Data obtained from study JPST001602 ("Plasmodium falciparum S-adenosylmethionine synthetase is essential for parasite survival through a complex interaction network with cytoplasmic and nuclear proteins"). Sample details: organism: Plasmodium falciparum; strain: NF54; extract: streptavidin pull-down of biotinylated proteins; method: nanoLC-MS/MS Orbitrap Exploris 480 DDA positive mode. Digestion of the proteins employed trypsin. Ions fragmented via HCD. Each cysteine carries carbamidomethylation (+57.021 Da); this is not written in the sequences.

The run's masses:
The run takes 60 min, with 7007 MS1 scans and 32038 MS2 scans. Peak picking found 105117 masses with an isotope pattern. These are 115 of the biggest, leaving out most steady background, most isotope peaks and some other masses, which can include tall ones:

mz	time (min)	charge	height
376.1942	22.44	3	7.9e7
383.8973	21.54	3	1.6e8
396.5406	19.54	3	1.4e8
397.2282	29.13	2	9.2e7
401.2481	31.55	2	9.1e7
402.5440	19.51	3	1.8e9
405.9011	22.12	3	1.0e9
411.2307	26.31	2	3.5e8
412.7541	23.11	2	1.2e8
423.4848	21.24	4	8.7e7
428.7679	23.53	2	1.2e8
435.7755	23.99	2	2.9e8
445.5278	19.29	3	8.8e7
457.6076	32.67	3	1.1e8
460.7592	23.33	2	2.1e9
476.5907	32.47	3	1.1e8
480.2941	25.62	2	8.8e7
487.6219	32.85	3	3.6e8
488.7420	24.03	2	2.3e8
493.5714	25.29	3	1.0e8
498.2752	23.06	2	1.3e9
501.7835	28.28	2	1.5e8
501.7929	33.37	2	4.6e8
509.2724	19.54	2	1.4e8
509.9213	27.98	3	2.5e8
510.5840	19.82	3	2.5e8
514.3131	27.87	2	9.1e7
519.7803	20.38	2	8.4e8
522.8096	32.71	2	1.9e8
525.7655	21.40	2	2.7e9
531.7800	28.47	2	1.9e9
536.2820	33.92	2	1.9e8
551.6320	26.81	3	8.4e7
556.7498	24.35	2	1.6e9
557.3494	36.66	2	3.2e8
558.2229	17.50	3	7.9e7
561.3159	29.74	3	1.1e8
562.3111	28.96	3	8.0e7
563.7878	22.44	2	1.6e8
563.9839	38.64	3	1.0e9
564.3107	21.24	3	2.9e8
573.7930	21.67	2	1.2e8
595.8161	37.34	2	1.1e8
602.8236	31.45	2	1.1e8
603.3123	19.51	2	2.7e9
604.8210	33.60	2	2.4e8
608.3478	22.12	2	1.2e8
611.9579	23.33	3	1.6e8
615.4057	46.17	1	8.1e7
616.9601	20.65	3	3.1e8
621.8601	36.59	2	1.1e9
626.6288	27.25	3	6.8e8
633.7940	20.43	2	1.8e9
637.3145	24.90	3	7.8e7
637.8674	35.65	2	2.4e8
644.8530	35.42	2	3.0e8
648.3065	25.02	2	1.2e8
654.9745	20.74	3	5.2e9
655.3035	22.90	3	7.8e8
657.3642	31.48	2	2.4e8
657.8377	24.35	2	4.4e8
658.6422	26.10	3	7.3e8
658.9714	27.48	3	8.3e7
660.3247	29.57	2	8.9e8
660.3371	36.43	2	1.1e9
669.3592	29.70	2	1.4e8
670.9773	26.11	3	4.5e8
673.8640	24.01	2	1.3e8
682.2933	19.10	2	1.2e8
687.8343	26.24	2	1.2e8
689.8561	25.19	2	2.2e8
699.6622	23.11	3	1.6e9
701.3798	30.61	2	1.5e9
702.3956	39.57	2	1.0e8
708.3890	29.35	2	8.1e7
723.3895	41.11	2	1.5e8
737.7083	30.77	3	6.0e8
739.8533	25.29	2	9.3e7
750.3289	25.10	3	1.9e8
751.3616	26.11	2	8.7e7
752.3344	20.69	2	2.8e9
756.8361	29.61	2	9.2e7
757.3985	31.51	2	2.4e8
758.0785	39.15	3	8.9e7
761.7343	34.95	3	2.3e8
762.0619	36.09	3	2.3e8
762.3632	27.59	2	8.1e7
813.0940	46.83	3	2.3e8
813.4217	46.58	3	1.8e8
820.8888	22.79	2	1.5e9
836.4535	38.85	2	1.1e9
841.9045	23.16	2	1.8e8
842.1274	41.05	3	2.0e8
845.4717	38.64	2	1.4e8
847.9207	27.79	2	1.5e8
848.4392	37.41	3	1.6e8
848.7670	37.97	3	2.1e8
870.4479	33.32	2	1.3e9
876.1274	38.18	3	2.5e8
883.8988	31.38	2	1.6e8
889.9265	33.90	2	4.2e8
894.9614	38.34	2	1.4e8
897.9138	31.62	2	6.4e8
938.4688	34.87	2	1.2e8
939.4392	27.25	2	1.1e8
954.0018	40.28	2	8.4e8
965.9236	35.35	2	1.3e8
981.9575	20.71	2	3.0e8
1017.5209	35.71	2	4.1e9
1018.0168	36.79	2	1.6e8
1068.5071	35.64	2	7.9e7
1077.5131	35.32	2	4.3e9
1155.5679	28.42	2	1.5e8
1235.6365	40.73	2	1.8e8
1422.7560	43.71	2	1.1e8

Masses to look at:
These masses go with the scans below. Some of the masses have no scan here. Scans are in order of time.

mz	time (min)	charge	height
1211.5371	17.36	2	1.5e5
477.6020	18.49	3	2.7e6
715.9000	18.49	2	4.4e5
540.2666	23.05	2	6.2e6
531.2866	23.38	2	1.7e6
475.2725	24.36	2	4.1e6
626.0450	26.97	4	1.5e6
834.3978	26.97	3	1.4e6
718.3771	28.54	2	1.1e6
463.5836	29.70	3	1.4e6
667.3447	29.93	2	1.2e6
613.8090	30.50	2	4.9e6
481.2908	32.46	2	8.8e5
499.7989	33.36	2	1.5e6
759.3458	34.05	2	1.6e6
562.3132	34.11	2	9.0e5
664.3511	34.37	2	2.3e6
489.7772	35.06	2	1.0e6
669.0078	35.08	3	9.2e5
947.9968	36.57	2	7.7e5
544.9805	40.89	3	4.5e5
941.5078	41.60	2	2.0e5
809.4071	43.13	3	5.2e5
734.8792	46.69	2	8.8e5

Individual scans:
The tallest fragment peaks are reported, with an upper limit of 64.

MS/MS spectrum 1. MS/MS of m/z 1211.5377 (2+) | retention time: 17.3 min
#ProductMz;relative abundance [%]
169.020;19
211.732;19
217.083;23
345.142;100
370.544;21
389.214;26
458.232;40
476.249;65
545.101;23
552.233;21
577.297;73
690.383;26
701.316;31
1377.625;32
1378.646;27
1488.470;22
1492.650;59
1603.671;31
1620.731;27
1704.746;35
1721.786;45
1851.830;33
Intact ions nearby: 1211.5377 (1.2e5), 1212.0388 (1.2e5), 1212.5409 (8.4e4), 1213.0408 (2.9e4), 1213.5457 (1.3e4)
Peptide candidates:
#1 SEQLNETQDTNNENDITSNQK (99%)
Assignments: 217.083 is b2, 345.142 is b3, 389.214 is y3, 458.232 is b4, 476.249 is y4, 577.297 is y5, 690.383 is y6, 701.316 is b6, 1377.625 is y12, 1492.650 is y13, 1603.671 is y14-NH3, 1620.731 is y14, 1704.746 is y15-NH3, 1721.786 is y15

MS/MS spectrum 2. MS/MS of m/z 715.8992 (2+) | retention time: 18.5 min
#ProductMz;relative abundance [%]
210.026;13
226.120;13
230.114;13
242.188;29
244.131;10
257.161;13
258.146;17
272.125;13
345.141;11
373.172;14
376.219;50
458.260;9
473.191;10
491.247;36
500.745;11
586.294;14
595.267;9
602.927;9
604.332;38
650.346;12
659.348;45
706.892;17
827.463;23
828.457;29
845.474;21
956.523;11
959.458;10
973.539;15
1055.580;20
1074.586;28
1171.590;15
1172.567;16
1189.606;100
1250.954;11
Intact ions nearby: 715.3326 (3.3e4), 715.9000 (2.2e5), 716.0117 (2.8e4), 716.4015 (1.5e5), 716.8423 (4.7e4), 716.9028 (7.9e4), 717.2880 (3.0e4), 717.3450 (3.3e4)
Peptide candidates:
#1 IKDTQQIIDTQK (99%)
Assignments: 230.114 is internal TQ, 242.188 is b2, 244.131 is internal KD, 257.161 is y2-H2O, 258.146 is y2-NH3, 345.141 is internal DTQ, 376.219 is y3, 458.260 is b4, 491.247 is y4, 586.294 is y10-H2O++, 604.332 is y5, 650.346 is y11-H2O++, 659.348 is y11++, 706.892 is p-H2O++, 827.463 is b7, 828.457 is y7-NH3, 845.474 is y7, 973.539 is y8, 1055.580 is b9, 1074.586 is y9, 1171.590 is y10-H2O, 1172.567 is y10-NH3, 1189.606 is y10

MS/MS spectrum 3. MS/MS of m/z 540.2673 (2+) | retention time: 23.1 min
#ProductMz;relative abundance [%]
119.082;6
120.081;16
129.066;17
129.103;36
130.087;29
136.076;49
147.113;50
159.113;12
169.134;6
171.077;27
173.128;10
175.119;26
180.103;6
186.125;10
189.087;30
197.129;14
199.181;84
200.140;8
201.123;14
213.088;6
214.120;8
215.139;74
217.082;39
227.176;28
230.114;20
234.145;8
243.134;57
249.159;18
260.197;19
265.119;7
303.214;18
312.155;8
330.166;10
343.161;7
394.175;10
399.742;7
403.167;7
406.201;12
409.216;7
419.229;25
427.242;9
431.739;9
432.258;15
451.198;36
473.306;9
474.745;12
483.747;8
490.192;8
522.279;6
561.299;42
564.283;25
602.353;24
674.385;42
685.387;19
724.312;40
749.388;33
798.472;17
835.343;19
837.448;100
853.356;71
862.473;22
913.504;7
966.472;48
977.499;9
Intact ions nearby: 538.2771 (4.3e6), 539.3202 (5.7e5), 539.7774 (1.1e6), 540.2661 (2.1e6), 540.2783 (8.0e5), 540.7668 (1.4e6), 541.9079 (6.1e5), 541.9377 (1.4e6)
Peptide candidates:
#1 LLECLGCSK (99%)
Assignments: 129.103 is y1-H2O, 130.087 is y1-NH3, 147.113 is y1, 199.181 is a2, 227.176 is b2, 234.145 is y2, 394.175 is y3, 403.167 is internal LEC, 451.198 is y4, 564.283 is y5, 724.312 is y6, 835.343 is y7-H2O, 853.356 is y7

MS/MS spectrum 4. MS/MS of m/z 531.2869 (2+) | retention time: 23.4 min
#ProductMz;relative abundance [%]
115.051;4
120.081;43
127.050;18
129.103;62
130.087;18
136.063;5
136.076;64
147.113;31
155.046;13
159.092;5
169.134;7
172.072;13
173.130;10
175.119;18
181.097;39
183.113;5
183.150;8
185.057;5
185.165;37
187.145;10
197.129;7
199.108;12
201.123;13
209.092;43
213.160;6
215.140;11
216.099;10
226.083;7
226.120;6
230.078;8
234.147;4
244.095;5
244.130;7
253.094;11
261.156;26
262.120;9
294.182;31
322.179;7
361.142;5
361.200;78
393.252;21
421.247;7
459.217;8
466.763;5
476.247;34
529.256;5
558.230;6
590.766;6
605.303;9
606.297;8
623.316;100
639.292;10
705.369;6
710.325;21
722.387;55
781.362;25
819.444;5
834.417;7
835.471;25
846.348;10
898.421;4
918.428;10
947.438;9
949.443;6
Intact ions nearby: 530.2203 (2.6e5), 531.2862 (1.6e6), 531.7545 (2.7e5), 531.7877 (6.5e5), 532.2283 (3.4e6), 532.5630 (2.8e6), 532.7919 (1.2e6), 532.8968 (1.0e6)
Peptide candidates:
#1 EPIVFNTNK (99%)
Assignments: 120.081 is immonium F, 129.103 is y1-H2O, 130.087 is y1-NH3, 147.113 is y1, 185.165 is internal IV-CO, 199.108 is a2, 209.092 is b2-H2O, 213.160 is internal IV, 216.099 is internal NT, 244.130 is y2-NH3, 261.156 is y2, 262.120 is internal FN, 322.179 is b3-H2O, 421.247 is b4-H2O, 459.217 is y4-NH3, 466.763 is y8++, 476.247 is y4, 605.303 is y5-H2O, 623.316 is y5, 722.387 is y6, 835.471 is y7
Likely co-fragmented peptide: GNENFDHAAYDWR (3+), giving 172.072 is b2, 175.119 is y1, 361.200 is y2, 639.292 is y4, 710.325 is y5, 781.362 is y6, 918.428 is y7

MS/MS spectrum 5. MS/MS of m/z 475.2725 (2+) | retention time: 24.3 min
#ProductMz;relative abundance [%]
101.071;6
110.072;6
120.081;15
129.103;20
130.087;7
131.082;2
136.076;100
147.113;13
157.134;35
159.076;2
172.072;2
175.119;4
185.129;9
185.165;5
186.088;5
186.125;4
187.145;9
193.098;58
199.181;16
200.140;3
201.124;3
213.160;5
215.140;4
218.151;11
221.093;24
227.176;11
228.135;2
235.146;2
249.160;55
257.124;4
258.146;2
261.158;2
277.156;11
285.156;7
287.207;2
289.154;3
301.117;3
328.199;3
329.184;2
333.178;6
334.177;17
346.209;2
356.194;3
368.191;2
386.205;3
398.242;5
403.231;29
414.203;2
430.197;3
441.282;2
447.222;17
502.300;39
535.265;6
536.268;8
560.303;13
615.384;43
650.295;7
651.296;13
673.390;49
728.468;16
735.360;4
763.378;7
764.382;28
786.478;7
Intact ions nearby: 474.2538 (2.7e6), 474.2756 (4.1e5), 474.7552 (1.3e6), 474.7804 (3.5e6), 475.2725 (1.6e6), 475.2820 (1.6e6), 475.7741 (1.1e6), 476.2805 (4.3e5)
Peptide candidates:
#1 YILINGEK (99%)
Assignments: 129.103 is y1-H2O, 130.087 is y1-NH3, 136.076 is immonium Y, 147.113 is y1, 249.160 is a2, 258.146 is y2-H2O, 277.156 is b2, 285.156 is internal ING, 301.117 is internal NGE, 333.178 is y3, 398.242 is internal LING, 430.197 is y4-NH3, 447.222 is y4, 560.303 is y5, 673.390 is y6, 786.478 is y7

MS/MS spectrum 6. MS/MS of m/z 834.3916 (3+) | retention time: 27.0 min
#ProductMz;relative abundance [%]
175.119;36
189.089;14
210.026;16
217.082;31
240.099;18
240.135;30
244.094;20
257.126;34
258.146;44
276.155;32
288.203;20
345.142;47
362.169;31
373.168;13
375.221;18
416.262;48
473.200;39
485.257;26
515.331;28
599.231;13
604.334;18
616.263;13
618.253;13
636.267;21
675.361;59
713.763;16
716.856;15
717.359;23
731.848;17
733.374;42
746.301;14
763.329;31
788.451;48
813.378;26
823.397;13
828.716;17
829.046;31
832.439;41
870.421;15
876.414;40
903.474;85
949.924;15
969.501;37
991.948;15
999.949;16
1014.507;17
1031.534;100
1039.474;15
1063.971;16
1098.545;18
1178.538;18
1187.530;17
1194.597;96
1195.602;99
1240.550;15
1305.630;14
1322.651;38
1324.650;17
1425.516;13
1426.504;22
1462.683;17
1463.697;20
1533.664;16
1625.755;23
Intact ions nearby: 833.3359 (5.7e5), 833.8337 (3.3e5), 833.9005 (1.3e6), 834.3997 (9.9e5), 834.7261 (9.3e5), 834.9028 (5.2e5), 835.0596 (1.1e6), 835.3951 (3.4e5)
Peptide candidates:
#1 KEDENFIYSNYEHVETQVEK (99%)
Assignments: 240.135 is b2-H2O, 258.146 is b2, 276.155 is y2, 373.168 is b3, 375.221 is y3, 485.257 is y8++, 599.231 is b5-NH3, 604.334 is y5, 616.263 is b5, 731.848 is y12++, 733.374 is y6, 746.301 is b6-NH3, 763.329 is b6, 813.378 is y13++, 828.716 is p-NH3+++, 829.046 is p-NH3+++ 13C, 832.439 is y7, 876.414 is b7, 969.501 is y8, 991.948 is y16-NH3++, 999.949 is b16++, 1039.474 is b8, 1063.971 is b17++, 1098.545 is y9, 1178.538 is y19-NH3++, 1240.550 is b10, 1462.683 is y12, 1463.697 is y12 13C, 1625.755 is y13
Likely co-fragmented peptide: TDQQYQDLCVQLR (2+), giving 175.119 is y1, 217.082 is b2, 288.203 is y2, 345.142 is b3, 416.262 is y3, 473.200 is b4, 515.331 is y4, 636.267 is b5, 675.361 is y5, 788.451 is y6, 903.474 is y7, 1031.534 is y8, 1194.597 is y9, 1322.651 is y10

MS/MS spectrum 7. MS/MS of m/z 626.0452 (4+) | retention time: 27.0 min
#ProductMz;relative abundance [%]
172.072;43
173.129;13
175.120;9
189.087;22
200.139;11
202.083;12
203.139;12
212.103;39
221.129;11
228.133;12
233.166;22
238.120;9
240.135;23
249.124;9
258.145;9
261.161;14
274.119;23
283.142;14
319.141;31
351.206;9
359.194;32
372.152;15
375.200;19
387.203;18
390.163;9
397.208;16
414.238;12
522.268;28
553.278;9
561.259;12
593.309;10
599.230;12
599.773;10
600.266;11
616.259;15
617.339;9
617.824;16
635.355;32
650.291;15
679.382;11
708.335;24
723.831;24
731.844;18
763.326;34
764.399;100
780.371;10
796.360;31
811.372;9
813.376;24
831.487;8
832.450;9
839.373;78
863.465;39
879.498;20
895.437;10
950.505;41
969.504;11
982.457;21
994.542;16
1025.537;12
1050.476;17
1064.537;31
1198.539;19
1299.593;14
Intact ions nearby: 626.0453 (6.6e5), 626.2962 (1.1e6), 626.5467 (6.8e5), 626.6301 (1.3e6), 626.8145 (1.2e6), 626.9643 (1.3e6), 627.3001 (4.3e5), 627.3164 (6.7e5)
Same neutral mass as scan 6, in a different charge state and at about the same time. Recurring here: that scan's b2, b5, b6, y7, y8, y12++ and y13++.
Peptide candidates:
#1 KEDENFIYSNYEHVETQVEK (90%)
Assignments: 240.135 is b2-H2O, 258.145 is b2, 599.230 is b5-NH3, 616.259 is b5, 731.844 is y12++, 763.326 is b6, 813.376 is y13++, 832.450 is y7, 969.504 is y8
Likely co-fragmented peptide: GNFLFTSESVNEGHPDK (3+), giving 172.072 is b2, 319.141 is b3, 359.194 is y3, 553.278 is y5, 796.360 is y7, 982.457 is y9, 1198.539 is y11, 1299.593 is y12

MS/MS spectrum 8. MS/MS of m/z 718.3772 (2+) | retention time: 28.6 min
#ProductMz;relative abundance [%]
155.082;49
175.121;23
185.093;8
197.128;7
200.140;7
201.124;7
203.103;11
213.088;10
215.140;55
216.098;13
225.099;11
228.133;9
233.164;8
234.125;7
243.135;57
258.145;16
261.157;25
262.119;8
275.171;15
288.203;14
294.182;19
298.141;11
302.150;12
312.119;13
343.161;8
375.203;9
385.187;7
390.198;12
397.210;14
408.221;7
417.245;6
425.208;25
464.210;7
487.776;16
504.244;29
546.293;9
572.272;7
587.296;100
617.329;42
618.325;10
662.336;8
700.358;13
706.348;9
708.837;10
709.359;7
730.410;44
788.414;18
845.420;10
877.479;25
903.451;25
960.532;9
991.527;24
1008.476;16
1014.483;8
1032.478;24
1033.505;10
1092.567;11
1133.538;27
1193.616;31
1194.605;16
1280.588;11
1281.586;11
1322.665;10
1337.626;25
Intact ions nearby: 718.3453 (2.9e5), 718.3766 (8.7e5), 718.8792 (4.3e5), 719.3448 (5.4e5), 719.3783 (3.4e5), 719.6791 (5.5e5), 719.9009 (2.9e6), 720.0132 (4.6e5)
Peptide candidates:
#1 IETTNFILNDQK (99%)
Assignments: 215.140 is a2, 243.135 is b2, 258.145 is y2-NH3, 275.171 is y2, 343.161 is internal LND, 375.203 is internal NFI, 390.198 is y3, 504.244 is y4, 617.329 is y5, 706.348 is b6, 709.359 is p-H2O++, 730.410 is y6, 877.479 is y7, 991.527 is y8, 1092.567 is y9, 1193.616 is y10, 1322.665 is y11

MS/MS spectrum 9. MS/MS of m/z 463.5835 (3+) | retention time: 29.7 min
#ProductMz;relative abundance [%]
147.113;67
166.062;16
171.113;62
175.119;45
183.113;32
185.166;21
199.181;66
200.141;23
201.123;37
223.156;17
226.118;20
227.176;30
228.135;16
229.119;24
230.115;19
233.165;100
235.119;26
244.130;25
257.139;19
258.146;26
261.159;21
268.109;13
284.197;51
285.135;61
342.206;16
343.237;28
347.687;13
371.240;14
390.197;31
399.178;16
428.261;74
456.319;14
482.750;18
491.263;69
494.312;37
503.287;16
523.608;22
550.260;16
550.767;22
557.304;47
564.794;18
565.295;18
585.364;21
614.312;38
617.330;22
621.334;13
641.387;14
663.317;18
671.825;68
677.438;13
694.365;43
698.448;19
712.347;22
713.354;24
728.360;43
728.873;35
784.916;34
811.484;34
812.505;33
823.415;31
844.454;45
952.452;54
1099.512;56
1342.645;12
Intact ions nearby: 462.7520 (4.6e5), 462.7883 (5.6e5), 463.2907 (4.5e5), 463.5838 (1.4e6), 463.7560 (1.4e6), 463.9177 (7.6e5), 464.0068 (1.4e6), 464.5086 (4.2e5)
Peptide candidates:
#1 FLFHNLNINEK (99%)
Assignments: 147.113 is y1, 233.165 is a2, 258.146 is y2-H2O, 261.159 is b2, 390.197 is y3, 399.178 is internal FHN, 482.750 is y8-NH3++, 491.263 is y8++, 503.287 is y4, 557.304 is b9++, 564.794 is y9++, 565.295 is y9++ 13C, 617.330 is y5, 621.334 is y10++, 844.454 is y7
Likely co-fragmented peptide: IGILIDKFEEHEGPVR (4+), giving 171.113 is b2, 175.119 is y1, 284.197 is b3, 371.240 is y3, 428.261 is y4, 694.365 is y6, 952.452 is y8, 1342.645 is y11

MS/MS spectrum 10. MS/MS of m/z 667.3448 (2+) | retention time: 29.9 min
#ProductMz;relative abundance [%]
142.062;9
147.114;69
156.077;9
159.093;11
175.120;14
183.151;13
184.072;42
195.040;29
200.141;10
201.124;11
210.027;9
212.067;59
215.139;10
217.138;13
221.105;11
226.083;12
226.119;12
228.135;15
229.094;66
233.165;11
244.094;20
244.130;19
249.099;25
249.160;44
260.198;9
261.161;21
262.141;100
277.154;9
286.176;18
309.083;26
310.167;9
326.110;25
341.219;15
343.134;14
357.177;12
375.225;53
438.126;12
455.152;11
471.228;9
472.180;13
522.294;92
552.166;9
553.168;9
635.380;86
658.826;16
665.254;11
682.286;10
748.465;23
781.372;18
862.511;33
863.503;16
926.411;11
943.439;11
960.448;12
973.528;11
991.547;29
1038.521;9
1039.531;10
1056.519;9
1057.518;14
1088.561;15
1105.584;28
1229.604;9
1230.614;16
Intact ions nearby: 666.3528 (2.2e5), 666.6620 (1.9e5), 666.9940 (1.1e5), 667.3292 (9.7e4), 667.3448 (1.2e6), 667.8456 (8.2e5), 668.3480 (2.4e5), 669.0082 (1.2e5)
Peptide candidates:
#1 NNNENILFIDK (99%)
Assignments: 147.114 is y1, 200.141 is internal NI-CO, 212.067 is b2-NH3, 226.083 is internal NE-H2O, 228.135 is internal NI, 229.094 is b2, 233.165 is internal LF-CO, 244.094 is internal NE, 244.130 is y2-H2O, 261.161 is internal LF, 262.141 is y2, 326.110 is b3-NH3, 341.219 is internal NIL, 343.134 is b3, 357.177 is internal ENI, 375.225 is y3, 455.152 is b4-NH3, 472.180 is b4, 522.294 is y4, 635.380 is y5, 658.826 is p-NH3++, 682.286 is b6-NH3, 748.465 is y6, 862.511 is y7, 973.528 is y8-H2O, 991.547 is y8, 1088.561 is y9-NH3, 1105.584 is y9

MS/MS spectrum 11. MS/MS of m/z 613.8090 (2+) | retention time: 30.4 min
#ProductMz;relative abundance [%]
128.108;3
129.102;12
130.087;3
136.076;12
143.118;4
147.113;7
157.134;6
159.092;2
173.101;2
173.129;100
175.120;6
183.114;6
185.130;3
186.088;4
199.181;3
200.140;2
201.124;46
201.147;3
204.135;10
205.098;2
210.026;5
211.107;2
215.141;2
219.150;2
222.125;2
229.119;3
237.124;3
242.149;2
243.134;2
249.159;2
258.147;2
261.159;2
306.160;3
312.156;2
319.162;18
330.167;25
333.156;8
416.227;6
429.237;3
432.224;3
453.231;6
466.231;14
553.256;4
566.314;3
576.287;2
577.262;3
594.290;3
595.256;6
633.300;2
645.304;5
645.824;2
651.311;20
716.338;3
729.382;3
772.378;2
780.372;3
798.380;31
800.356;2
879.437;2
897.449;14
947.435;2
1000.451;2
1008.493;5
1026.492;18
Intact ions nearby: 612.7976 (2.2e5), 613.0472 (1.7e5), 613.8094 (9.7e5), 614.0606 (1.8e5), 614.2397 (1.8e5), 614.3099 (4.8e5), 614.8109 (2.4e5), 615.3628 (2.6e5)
Peptide candidates:
#1 SLEDFLKSCK (30%)
Assignments: 129.102 is y1-H2O, 130.087 is y1-NH3, 147.113 is y1, 173.129 is a2, 183.114 is b2-H2O, 201.124 is b2, 215.141 is internal LE-CO, 243.134 is internal LE, 261.159 is internal FL, 312.156 is b3-H2O, 330.167 is b3, 879.437 is y7-H2O, 897.449 is y7, 1008.493 is y8-H2O, 1026.492 is y8

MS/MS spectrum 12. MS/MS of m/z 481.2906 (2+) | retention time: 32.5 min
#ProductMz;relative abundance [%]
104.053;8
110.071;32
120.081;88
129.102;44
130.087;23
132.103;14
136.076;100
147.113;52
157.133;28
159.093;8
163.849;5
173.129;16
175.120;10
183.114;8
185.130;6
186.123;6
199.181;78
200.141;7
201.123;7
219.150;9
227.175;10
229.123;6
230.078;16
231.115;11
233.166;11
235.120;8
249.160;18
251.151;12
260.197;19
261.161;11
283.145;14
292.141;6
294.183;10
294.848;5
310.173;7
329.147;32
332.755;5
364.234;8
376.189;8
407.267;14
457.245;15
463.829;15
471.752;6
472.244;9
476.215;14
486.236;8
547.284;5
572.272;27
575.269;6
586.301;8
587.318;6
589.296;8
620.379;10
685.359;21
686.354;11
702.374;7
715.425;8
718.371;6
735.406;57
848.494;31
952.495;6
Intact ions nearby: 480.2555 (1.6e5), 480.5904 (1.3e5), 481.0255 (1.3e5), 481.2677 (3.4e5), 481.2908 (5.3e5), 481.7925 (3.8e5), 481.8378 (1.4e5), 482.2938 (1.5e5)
Peptide candidates:
#1 LLDNVFIK (99%)
Assignments: 120.081 is immonium F, 129.102 is y1-H2O, 130.087 is y1-NH3, 147.113 is y1, 199.181 is a2, 227.175 is b2, 260.197 is y2, 329.147 is internal DNV, 407.267 is y3, 476.215 is internal DNVF, 620.379 is y5, 685.359 is b6-NH3, 718.371 is y6-NH3, 735.406 is y6, 848.494 is y7

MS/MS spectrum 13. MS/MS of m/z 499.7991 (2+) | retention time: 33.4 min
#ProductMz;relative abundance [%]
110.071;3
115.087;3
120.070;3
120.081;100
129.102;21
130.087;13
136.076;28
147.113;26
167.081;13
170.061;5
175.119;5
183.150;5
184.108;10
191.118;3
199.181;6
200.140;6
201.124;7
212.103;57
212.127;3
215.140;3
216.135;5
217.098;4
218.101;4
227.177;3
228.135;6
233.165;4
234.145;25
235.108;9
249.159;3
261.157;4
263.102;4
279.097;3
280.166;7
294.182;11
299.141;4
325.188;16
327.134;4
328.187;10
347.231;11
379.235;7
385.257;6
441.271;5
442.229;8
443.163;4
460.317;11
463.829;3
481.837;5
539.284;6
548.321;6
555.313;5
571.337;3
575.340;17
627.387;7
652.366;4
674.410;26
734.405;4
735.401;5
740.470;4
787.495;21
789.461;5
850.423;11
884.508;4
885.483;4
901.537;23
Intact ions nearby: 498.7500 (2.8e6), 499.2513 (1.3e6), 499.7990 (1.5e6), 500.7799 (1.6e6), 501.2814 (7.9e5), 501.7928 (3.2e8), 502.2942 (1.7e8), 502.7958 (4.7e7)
Peptide candidates:
#1 PNIVDILSK (99%)
Assignments: 129.102 is y1-H2O, 130.087 is y1-NH3, 147.113 is y1, 184.108 is a2, 199.181 is internal IL-CO, 200.140 is internal NI-CO, 201.124 is internal LS, 212.103 is b2, 216.135 is y2-H2O, 227.177 is internal IL, 228.135 is internal NI, 234.145 is y2, 325.188 is b3, 328.187 is internal IVD, 347.231 is y3, 441.271 is internal IVDI, 442.229 is internal NIVD, 460.317 is y4, 539.284 is b5, 575.340 is y5, 652.366 is b6, 674.410 is y6, 787.495 is y7, 884.508 is y8-NH3, 901.537 is y8

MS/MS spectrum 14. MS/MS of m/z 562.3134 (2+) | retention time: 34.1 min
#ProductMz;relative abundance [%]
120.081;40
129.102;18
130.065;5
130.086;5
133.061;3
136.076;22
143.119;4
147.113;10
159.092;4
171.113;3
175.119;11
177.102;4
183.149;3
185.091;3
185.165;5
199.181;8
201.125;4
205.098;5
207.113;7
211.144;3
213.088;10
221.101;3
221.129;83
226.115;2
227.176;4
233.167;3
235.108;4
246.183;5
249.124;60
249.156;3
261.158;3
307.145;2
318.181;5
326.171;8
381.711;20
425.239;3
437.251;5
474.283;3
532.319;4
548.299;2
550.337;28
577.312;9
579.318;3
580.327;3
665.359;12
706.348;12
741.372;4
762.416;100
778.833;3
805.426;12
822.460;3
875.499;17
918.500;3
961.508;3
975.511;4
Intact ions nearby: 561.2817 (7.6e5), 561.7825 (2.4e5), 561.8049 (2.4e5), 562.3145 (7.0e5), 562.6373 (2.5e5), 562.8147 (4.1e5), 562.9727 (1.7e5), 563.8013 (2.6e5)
Peptide candidates:
#1 TFIPDIVYR (99%)
Assignments: 120.081 is immonium F, 136.076 is immonium Y, 175.119 is y1, 183.149 is internal IP-CO, 185.091 is internal PD-CO, 211.144 is internal IP, 213.088 is internal PD, 221.129 is a2, 233.167 is internal FI-CO, 249.124 is b2, 261.158 is internal FI, 326.171 is internal IPD, 381.711 is y6++, 425.239 is internal PDIV, 437.251 is y3, 550.337 is y4, 665.359 is y5, 762.416 is y6, 875.499 is y7

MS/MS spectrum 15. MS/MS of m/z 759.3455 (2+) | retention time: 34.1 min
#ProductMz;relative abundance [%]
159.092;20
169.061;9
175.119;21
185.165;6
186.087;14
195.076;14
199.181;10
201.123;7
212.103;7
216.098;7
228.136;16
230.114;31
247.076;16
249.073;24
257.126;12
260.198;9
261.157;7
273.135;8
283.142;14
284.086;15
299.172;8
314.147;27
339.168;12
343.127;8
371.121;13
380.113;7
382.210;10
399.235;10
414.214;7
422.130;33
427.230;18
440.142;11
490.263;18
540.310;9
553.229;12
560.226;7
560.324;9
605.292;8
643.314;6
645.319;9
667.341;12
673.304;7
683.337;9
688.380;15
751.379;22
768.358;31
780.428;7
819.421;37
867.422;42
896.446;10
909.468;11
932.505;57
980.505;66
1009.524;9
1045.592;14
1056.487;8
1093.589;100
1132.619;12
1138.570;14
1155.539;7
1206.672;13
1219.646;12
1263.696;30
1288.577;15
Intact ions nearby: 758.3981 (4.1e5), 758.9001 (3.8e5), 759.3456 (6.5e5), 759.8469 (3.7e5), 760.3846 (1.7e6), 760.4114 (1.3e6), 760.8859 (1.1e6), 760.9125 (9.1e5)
Peptide candidates:
#1 TQSELSHLLEMDD (90%)
Assignments: 212.103 is b2-H2O, 230.114 is b2, 249.073 is y2, 380.113 is y3, 896.446 is b8, 1009.524 is b9, 1138.570 is b10, 1288.577 is y11

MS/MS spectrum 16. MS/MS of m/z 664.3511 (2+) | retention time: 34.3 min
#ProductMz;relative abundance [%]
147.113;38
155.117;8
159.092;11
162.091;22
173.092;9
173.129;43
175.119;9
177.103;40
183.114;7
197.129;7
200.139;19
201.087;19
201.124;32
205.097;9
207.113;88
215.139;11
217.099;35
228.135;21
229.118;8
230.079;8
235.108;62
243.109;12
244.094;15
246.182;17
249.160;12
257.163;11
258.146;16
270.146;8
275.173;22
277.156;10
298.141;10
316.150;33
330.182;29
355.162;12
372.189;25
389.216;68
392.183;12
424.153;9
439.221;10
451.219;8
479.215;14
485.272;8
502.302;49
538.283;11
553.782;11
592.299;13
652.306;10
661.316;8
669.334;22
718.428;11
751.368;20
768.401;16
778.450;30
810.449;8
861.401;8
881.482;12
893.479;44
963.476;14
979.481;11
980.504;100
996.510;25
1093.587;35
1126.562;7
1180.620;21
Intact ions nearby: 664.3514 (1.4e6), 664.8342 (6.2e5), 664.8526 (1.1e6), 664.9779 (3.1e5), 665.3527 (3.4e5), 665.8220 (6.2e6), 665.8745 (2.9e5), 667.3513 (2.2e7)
Peptide candidates:
#1 FSLSDLYINQK (99%)
Assignments: 147.113 is y1, 173.129 is internal SL-CO, 183.114 is internal SL-H2O, 200.139 is internal IN-CO, 201.124 is internal SL, 207.113 is a2, 217.099 is b2-H2O, 228.135 is internal IN, 229.118 is internal DL, 235.108 is b2, 243.109 is internal NQ, 249.160 is internal LY-CO, 257.163 is y2-H2O, 258.146 is y2-NH3, 275.173 is y2, 277.156 is internal LY, 298.141 is internal LSD-H2O, 316.150 is internal LSD, 330.182 is b3-H2O, 372.189 is y3-NH3, 389.216 is y3, 392.183 is internal DLY, 479.215 is internal SDLY, 485.272 is y4-NH3, 502.302 is y4, 538.283 is y9-H2O++, 778.450 is y6, 893.479 is y7, 963.476 is y8-NH3, 980.504 is y8, 1093.587 is y9, 1180.620 is y10

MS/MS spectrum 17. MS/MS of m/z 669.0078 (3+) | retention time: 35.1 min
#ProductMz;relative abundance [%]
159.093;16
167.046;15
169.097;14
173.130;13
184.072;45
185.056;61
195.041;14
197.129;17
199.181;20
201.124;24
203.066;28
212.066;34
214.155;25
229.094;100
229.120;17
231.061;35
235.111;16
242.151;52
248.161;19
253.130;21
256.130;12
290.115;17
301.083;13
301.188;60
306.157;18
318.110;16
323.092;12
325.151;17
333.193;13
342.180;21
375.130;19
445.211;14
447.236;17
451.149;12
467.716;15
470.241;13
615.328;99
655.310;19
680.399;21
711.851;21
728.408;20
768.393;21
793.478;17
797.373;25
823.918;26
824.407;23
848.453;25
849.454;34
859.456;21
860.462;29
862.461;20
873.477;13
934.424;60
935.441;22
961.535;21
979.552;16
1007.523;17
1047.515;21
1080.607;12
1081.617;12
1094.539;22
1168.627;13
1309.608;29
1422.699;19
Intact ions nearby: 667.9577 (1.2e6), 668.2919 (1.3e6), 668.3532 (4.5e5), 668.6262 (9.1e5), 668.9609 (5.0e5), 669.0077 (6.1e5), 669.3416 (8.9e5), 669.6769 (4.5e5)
Peptide candidates:
#1 NNIQIIDFIHEEYQTK (99%)
Assignments: 212.066 is b2-NH3, 229.094 is b2, 248.161 is y2, 325.151 is b3-NH3, 342.180 is b3, 467.716 is y7++, 470.241 is b4, 655.310 is y10++, 711.851 is y11++, 768.393 is y12++, 797.373 is y6, 823.918 is y13-NH3++, 934.424 is y7, 1047.515 is y8, 1309.608 is y10, 1422.699 is y11
Likely co-fragmented peptide: DDDGYDLDSFMIPAHYK (3+), giving 231.061 is b2, 447.236 is y3, 615.328 is y5, 728.408 is y6, 859.456 is y7

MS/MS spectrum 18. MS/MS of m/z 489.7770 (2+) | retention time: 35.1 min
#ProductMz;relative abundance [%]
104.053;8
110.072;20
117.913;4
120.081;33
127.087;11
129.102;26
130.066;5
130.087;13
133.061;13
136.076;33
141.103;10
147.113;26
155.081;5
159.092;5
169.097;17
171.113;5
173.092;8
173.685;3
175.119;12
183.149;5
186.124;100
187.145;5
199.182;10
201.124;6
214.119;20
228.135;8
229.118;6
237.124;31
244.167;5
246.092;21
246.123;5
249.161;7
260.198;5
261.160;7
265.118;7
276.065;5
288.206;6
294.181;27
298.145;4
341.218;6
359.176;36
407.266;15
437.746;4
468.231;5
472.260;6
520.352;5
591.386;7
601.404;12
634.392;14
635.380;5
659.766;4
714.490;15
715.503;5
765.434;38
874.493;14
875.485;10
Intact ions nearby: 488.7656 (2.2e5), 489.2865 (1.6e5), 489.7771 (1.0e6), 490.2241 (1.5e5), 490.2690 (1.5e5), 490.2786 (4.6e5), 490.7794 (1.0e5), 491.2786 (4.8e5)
Peptide candidates:
#1 NVMNIIFK (98%)
Assignments: 104.053 is immonium M, 120.081 is immonium F, 129.102 is y1-H2O, 130.087 is y1-NH3, 147.113 is y1, 186.124 is a2, 214.119 is b2, 294.181 is y2, 341.218 is internal NII, 359.176 is internal MNI, 407.266 is y3, 472.260 is internal MNII, 520.352 is y4, 634.392 is y5, 765.434 is y6

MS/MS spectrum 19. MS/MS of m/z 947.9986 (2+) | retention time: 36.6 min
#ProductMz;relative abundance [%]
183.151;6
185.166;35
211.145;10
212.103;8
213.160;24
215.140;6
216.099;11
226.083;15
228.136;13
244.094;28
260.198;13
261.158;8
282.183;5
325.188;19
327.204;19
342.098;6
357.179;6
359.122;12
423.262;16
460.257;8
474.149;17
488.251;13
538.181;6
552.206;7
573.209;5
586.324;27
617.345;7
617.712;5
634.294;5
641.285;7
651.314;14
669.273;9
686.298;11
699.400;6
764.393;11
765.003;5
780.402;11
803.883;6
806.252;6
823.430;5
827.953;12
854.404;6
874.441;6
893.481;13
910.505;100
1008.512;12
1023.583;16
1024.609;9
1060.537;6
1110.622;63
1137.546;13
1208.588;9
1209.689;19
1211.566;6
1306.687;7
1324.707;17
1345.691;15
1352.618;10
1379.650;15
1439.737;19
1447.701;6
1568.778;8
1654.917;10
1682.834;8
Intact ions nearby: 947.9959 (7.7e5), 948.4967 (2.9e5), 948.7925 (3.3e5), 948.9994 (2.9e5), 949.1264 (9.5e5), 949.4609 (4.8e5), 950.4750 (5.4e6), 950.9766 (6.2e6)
Peptide candidates:
#1 VLNEDDVSLPNIYYIK (99%)
Assignments: 183.151 is internal LP-CO, 185.166 is a2, 211.145 is internal LP, 212.103 is internal PN, 213.160 is b2, 216.099 is internal NE-CO, 226.083 is internal NE-H2O, 228.136 is internal LN, 244.094 is internal NE, 260.198 is y2, 325.188 is internal LPN, 327.204 is b3, 357.179 is internal LNE, 359.122 is internal NED, 423.262 is y3, 474.149 is internal NEDD, 488.251 is internal PNIY, 586.324 is y4, 651.314 is internal PNIYY, 669.273 is b6-NH3, 686.298 is b6, 699.400 is y5, 854.404 is b8-H2O, 893.481 is y7-NH3, 910.505 is y7, 1023.583 is y8, 1110.622 is y9, 1209.689 is y10, 1306.687 is y11-H2O, 1324.707 is y11, 1439.737 is y12, 1568.778 is y13, 1682.834 is y14
Likely co-fragmented peptide: KVDTSGTLEEYELGNAEDIYNNLTR (3+), giving 780.402 is y6, 1008.512 is y8, 1208.588 is y10, 1352.618 is b12, 1379.650 is y12

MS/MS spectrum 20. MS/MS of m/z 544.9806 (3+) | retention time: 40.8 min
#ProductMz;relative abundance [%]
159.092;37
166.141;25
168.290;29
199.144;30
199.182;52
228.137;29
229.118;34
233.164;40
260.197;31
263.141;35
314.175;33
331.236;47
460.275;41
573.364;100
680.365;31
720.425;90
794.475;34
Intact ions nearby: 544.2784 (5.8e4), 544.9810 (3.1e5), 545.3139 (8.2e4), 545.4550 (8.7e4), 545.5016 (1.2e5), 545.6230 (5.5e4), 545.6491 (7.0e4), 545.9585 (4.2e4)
Peptide candidates:
#1 LKDTDLNLFLEALK (90%)
Assignments: 229.118 is internal DL, 260.197 is y2, 331.236 is y3, 460.275 is y4, 573.364 is y5, 720.425 is y6

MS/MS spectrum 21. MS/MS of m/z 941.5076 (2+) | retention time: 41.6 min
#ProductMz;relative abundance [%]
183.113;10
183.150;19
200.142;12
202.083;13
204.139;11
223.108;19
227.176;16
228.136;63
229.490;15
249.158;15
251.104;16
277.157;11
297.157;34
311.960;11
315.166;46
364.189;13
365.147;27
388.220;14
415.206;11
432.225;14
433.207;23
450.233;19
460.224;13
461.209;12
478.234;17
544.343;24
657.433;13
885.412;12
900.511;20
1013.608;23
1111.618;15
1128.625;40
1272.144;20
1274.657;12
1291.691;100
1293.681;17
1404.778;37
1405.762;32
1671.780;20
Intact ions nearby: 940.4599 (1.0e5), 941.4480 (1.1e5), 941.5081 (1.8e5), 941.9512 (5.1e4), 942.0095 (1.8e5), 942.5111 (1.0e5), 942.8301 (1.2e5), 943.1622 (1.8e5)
Peptide candidates:
#1 LNSYIYDINELNGLLK (99%)
Assignments: 200.142 is a2, 202.083 is internal NS, 223.108 is internal SY-CO, 227.176 is internal LL, 228.136 is b2, 251.104 is internal SY, 277.157 is internal YI, 297.157 is b3-H2O, 315.166 is b3, 364.189 is internal SYI, 365.147 is internal NSY, 450.233 is a4, 460.224 is b4-H2O, 461.209 is b4-NH3, 478.234 is b4, 544.343 is y5, 657.433 is y6, 900.511 is y8, 1013.608 is y9, 1111.618 is y10-NH3, 1128.625 is y10, 1274.657 is y11-NH3, 1291.691 is y11, 1404.778 is y12

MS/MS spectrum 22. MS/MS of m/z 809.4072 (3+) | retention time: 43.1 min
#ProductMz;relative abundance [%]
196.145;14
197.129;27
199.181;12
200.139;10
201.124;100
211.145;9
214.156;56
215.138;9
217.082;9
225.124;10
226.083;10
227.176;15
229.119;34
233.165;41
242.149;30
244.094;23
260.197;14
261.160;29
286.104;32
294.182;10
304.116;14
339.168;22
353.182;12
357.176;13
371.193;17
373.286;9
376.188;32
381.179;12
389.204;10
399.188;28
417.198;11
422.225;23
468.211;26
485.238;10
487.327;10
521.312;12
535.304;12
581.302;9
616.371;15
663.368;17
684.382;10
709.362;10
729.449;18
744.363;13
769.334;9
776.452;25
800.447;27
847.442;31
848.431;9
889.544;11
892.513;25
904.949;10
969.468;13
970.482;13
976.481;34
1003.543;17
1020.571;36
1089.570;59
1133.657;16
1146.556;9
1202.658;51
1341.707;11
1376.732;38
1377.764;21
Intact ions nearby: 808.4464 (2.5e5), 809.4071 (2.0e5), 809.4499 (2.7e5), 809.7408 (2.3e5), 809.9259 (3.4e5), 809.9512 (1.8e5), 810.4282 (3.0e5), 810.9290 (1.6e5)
Peptide candidates:
#1 DIFIEDAKECMNALLQISSTK (99%)
Assignments: 201.124 is a2, 229.119 is b2, 376.188 is b3, 389.204 is internal ISST, 422.225 is y4, 535.304 is y5, 663.368 is y6, 769.334 is b13++, 776.452 is y7, 847.442 is y15++, 889.544 is y8, 904.949 is y16++, 969.468 is y17++
Likely co-fragmented peptide: QINEIQYLENILK (2+), giving 242.149 is b2, 260.197 is y2, 485.238 is b4, 487.327 is y4, 616.371 is y5, 729.449 is y6, 892.513 is y7, 1020.571 is y8, 1133.657 is y9

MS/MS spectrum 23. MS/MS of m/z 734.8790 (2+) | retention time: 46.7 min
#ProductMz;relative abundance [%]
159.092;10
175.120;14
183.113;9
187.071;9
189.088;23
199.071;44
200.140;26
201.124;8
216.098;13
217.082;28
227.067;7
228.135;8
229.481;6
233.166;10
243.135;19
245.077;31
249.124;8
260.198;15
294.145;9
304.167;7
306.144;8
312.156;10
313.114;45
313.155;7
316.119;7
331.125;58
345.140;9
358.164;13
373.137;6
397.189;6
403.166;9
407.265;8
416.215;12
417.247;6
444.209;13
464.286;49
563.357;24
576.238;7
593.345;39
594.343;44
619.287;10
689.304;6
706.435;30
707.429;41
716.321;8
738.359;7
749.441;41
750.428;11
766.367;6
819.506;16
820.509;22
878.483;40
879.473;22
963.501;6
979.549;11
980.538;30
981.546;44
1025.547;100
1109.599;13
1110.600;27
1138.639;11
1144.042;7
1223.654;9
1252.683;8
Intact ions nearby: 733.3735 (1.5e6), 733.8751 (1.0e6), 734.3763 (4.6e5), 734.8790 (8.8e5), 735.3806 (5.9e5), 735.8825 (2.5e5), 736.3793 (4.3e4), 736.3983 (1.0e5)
Peptide candidates:
#1 DTNIFEWVGFIK (99%)
Assignments: 159.092 is immonium W, 189.088 is a2, 199.071 is b2-H2O, 200.140 is internal NI-CO, 216.098 is internal TN, 217.082 is b2, 228.135 is internal NI, 260.198 is y2, 304.167 is internal VGF, 313.114 is b3-H2O, 331.125 is b3, 407.265 is y3, 416.215 is a4, 444.209 is b4, 464.286 is y4, 563.357 is y5, 749.441 is y6, 878.483 is y7, 1025.547 is y8, 1138.639 is y9, 1252.683 is y10

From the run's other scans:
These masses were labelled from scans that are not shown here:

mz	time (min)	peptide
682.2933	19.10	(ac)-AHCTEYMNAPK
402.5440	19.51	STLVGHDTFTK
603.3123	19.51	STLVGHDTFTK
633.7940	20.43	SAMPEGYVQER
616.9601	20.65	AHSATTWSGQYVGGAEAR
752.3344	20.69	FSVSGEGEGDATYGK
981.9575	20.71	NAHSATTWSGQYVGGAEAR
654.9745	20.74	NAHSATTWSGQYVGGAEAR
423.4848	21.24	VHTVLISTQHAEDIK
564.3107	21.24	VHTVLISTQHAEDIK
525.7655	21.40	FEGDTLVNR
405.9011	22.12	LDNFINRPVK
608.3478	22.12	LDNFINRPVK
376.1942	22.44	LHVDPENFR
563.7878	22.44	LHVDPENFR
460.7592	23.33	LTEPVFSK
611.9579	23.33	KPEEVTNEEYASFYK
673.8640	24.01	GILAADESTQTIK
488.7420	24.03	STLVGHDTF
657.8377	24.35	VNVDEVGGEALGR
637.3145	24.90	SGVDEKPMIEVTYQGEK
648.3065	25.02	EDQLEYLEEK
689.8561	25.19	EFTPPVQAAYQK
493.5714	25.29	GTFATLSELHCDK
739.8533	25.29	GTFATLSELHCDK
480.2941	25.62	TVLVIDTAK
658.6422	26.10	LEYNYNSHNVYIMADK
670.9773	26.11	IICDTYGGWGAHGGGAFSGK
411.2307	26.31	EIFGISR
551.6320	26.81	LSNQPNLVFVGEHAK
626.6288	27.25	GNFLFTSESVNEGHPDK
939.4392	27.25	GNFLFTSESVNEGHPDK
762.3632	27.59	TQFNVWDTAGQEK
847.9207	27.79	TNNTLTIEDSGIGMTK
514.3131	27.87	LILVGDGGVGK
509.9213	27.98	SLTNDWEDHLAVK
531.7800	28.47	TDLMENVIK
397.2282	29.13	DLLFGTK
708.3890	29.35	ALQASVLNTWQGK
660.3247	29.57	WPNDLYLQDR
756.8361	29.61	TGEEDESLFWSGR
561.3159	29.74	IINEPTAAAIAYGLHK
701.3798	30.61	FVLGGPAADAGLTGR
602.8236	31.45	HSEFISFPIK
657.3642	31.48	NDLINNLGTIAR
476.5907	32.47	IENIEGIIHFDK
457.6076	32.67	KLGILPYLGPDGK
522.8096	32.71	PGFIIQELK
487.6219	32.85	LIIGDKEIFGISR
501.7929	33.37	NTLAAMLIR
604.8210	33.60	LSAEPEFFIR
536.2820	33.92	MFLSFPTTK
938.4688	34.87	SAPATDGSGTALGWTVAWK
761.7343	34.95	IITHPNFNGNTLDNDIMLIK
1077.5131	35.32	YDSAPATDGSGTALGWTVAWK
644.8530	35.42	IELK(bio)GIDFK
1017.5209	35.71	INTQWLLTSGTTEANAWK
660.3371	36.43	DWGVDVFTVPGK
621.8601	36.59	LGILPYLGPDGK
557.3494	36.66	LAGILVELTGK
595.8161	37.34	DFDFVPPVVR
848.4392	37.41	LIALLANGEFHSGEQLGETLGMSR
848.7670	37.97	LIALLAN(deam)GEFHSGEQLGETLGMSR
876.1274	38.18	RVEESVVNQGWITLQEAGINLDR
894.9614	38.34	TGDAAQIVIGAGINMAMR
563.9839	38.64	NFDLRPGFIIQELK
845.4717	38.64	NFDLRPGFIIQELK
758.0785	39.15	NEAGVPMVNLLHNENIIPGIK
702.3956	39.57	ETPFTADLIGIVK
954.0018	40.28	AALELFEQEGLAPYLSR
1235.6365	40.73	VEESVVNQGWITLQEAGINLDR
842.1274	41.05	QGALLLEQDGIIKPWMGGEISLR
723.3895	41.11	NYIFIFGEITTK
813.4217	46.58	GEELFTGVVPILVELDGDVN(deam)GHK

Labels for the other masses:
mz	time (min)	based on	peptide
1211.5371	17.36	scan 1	SEQLNETQDTNNENDITSNQK
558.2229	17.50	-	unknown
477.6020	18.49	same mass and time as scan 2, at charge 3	IKDTQQIIDTQK
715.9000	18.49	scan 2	IKDTQQIIDTQK
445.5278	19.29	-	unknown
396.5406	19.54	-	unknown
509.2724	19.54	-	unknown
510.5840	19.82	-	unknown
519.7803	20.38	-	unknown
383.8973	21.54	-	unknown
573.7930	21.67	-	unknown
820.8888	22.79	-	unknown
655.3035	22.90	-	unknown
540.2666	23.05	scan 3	LLECLGCSK
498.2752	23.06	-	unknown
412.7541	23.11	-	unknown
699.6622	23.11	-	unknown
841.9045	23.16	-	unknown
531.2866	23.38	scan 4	EPIVFNTNK
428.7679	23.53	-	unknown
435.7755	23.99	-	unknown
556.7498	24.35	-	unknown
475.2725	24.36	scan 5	YILINGEK
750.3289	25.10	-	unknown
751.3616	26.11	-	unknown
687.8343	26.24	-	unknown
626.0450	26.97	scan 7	KEDENFIYSNYEHVETQVEK
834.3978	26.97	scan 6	KEDENFIYSNYEHVETQVEK
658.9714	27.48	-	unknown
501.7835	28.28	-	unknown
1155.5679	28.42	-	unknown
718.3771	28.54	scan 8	IETTNFILNDQK
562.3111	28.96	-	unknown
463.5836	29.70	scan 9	FLFHNLNINEK
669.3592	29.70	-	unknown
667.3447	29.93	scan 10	NNNENILFIDK
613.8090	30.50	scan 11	SLEDFLKSCK (only a guess)
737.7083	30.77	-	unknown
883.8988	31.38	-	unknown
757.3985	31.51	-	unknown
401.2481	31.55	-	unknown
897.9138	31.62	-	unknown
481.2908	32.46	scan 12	LLDNVFIK
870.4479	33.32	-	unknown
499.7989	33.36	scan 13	PNIVDILSK
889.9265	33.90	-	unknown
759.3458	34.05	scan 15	TQSELSHLLEMDD
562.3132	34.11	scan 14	TFIPDIVYR
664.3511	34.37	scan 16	FSLSDLYINQK
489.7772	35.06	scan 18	NVMNIIFK
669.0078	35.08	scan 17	NNIQIIDFIHEEYQTK
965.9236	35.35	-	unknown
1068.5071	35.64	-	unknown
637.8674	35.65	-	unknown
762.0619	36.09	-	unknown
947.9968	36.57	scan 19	VLNEDDVSLPNIYYIK
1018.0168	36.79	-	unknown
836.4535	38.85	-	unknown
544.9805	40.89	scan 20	LKDTDLNLFLEALK
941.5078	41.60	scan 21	LNSYIYDINELNGLLK
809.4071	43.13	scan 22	DIFIEDAKECMNALLQISSTK
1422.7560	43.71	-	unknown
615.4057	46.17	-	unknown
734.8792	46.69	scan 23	DTNIFEWVGFIK
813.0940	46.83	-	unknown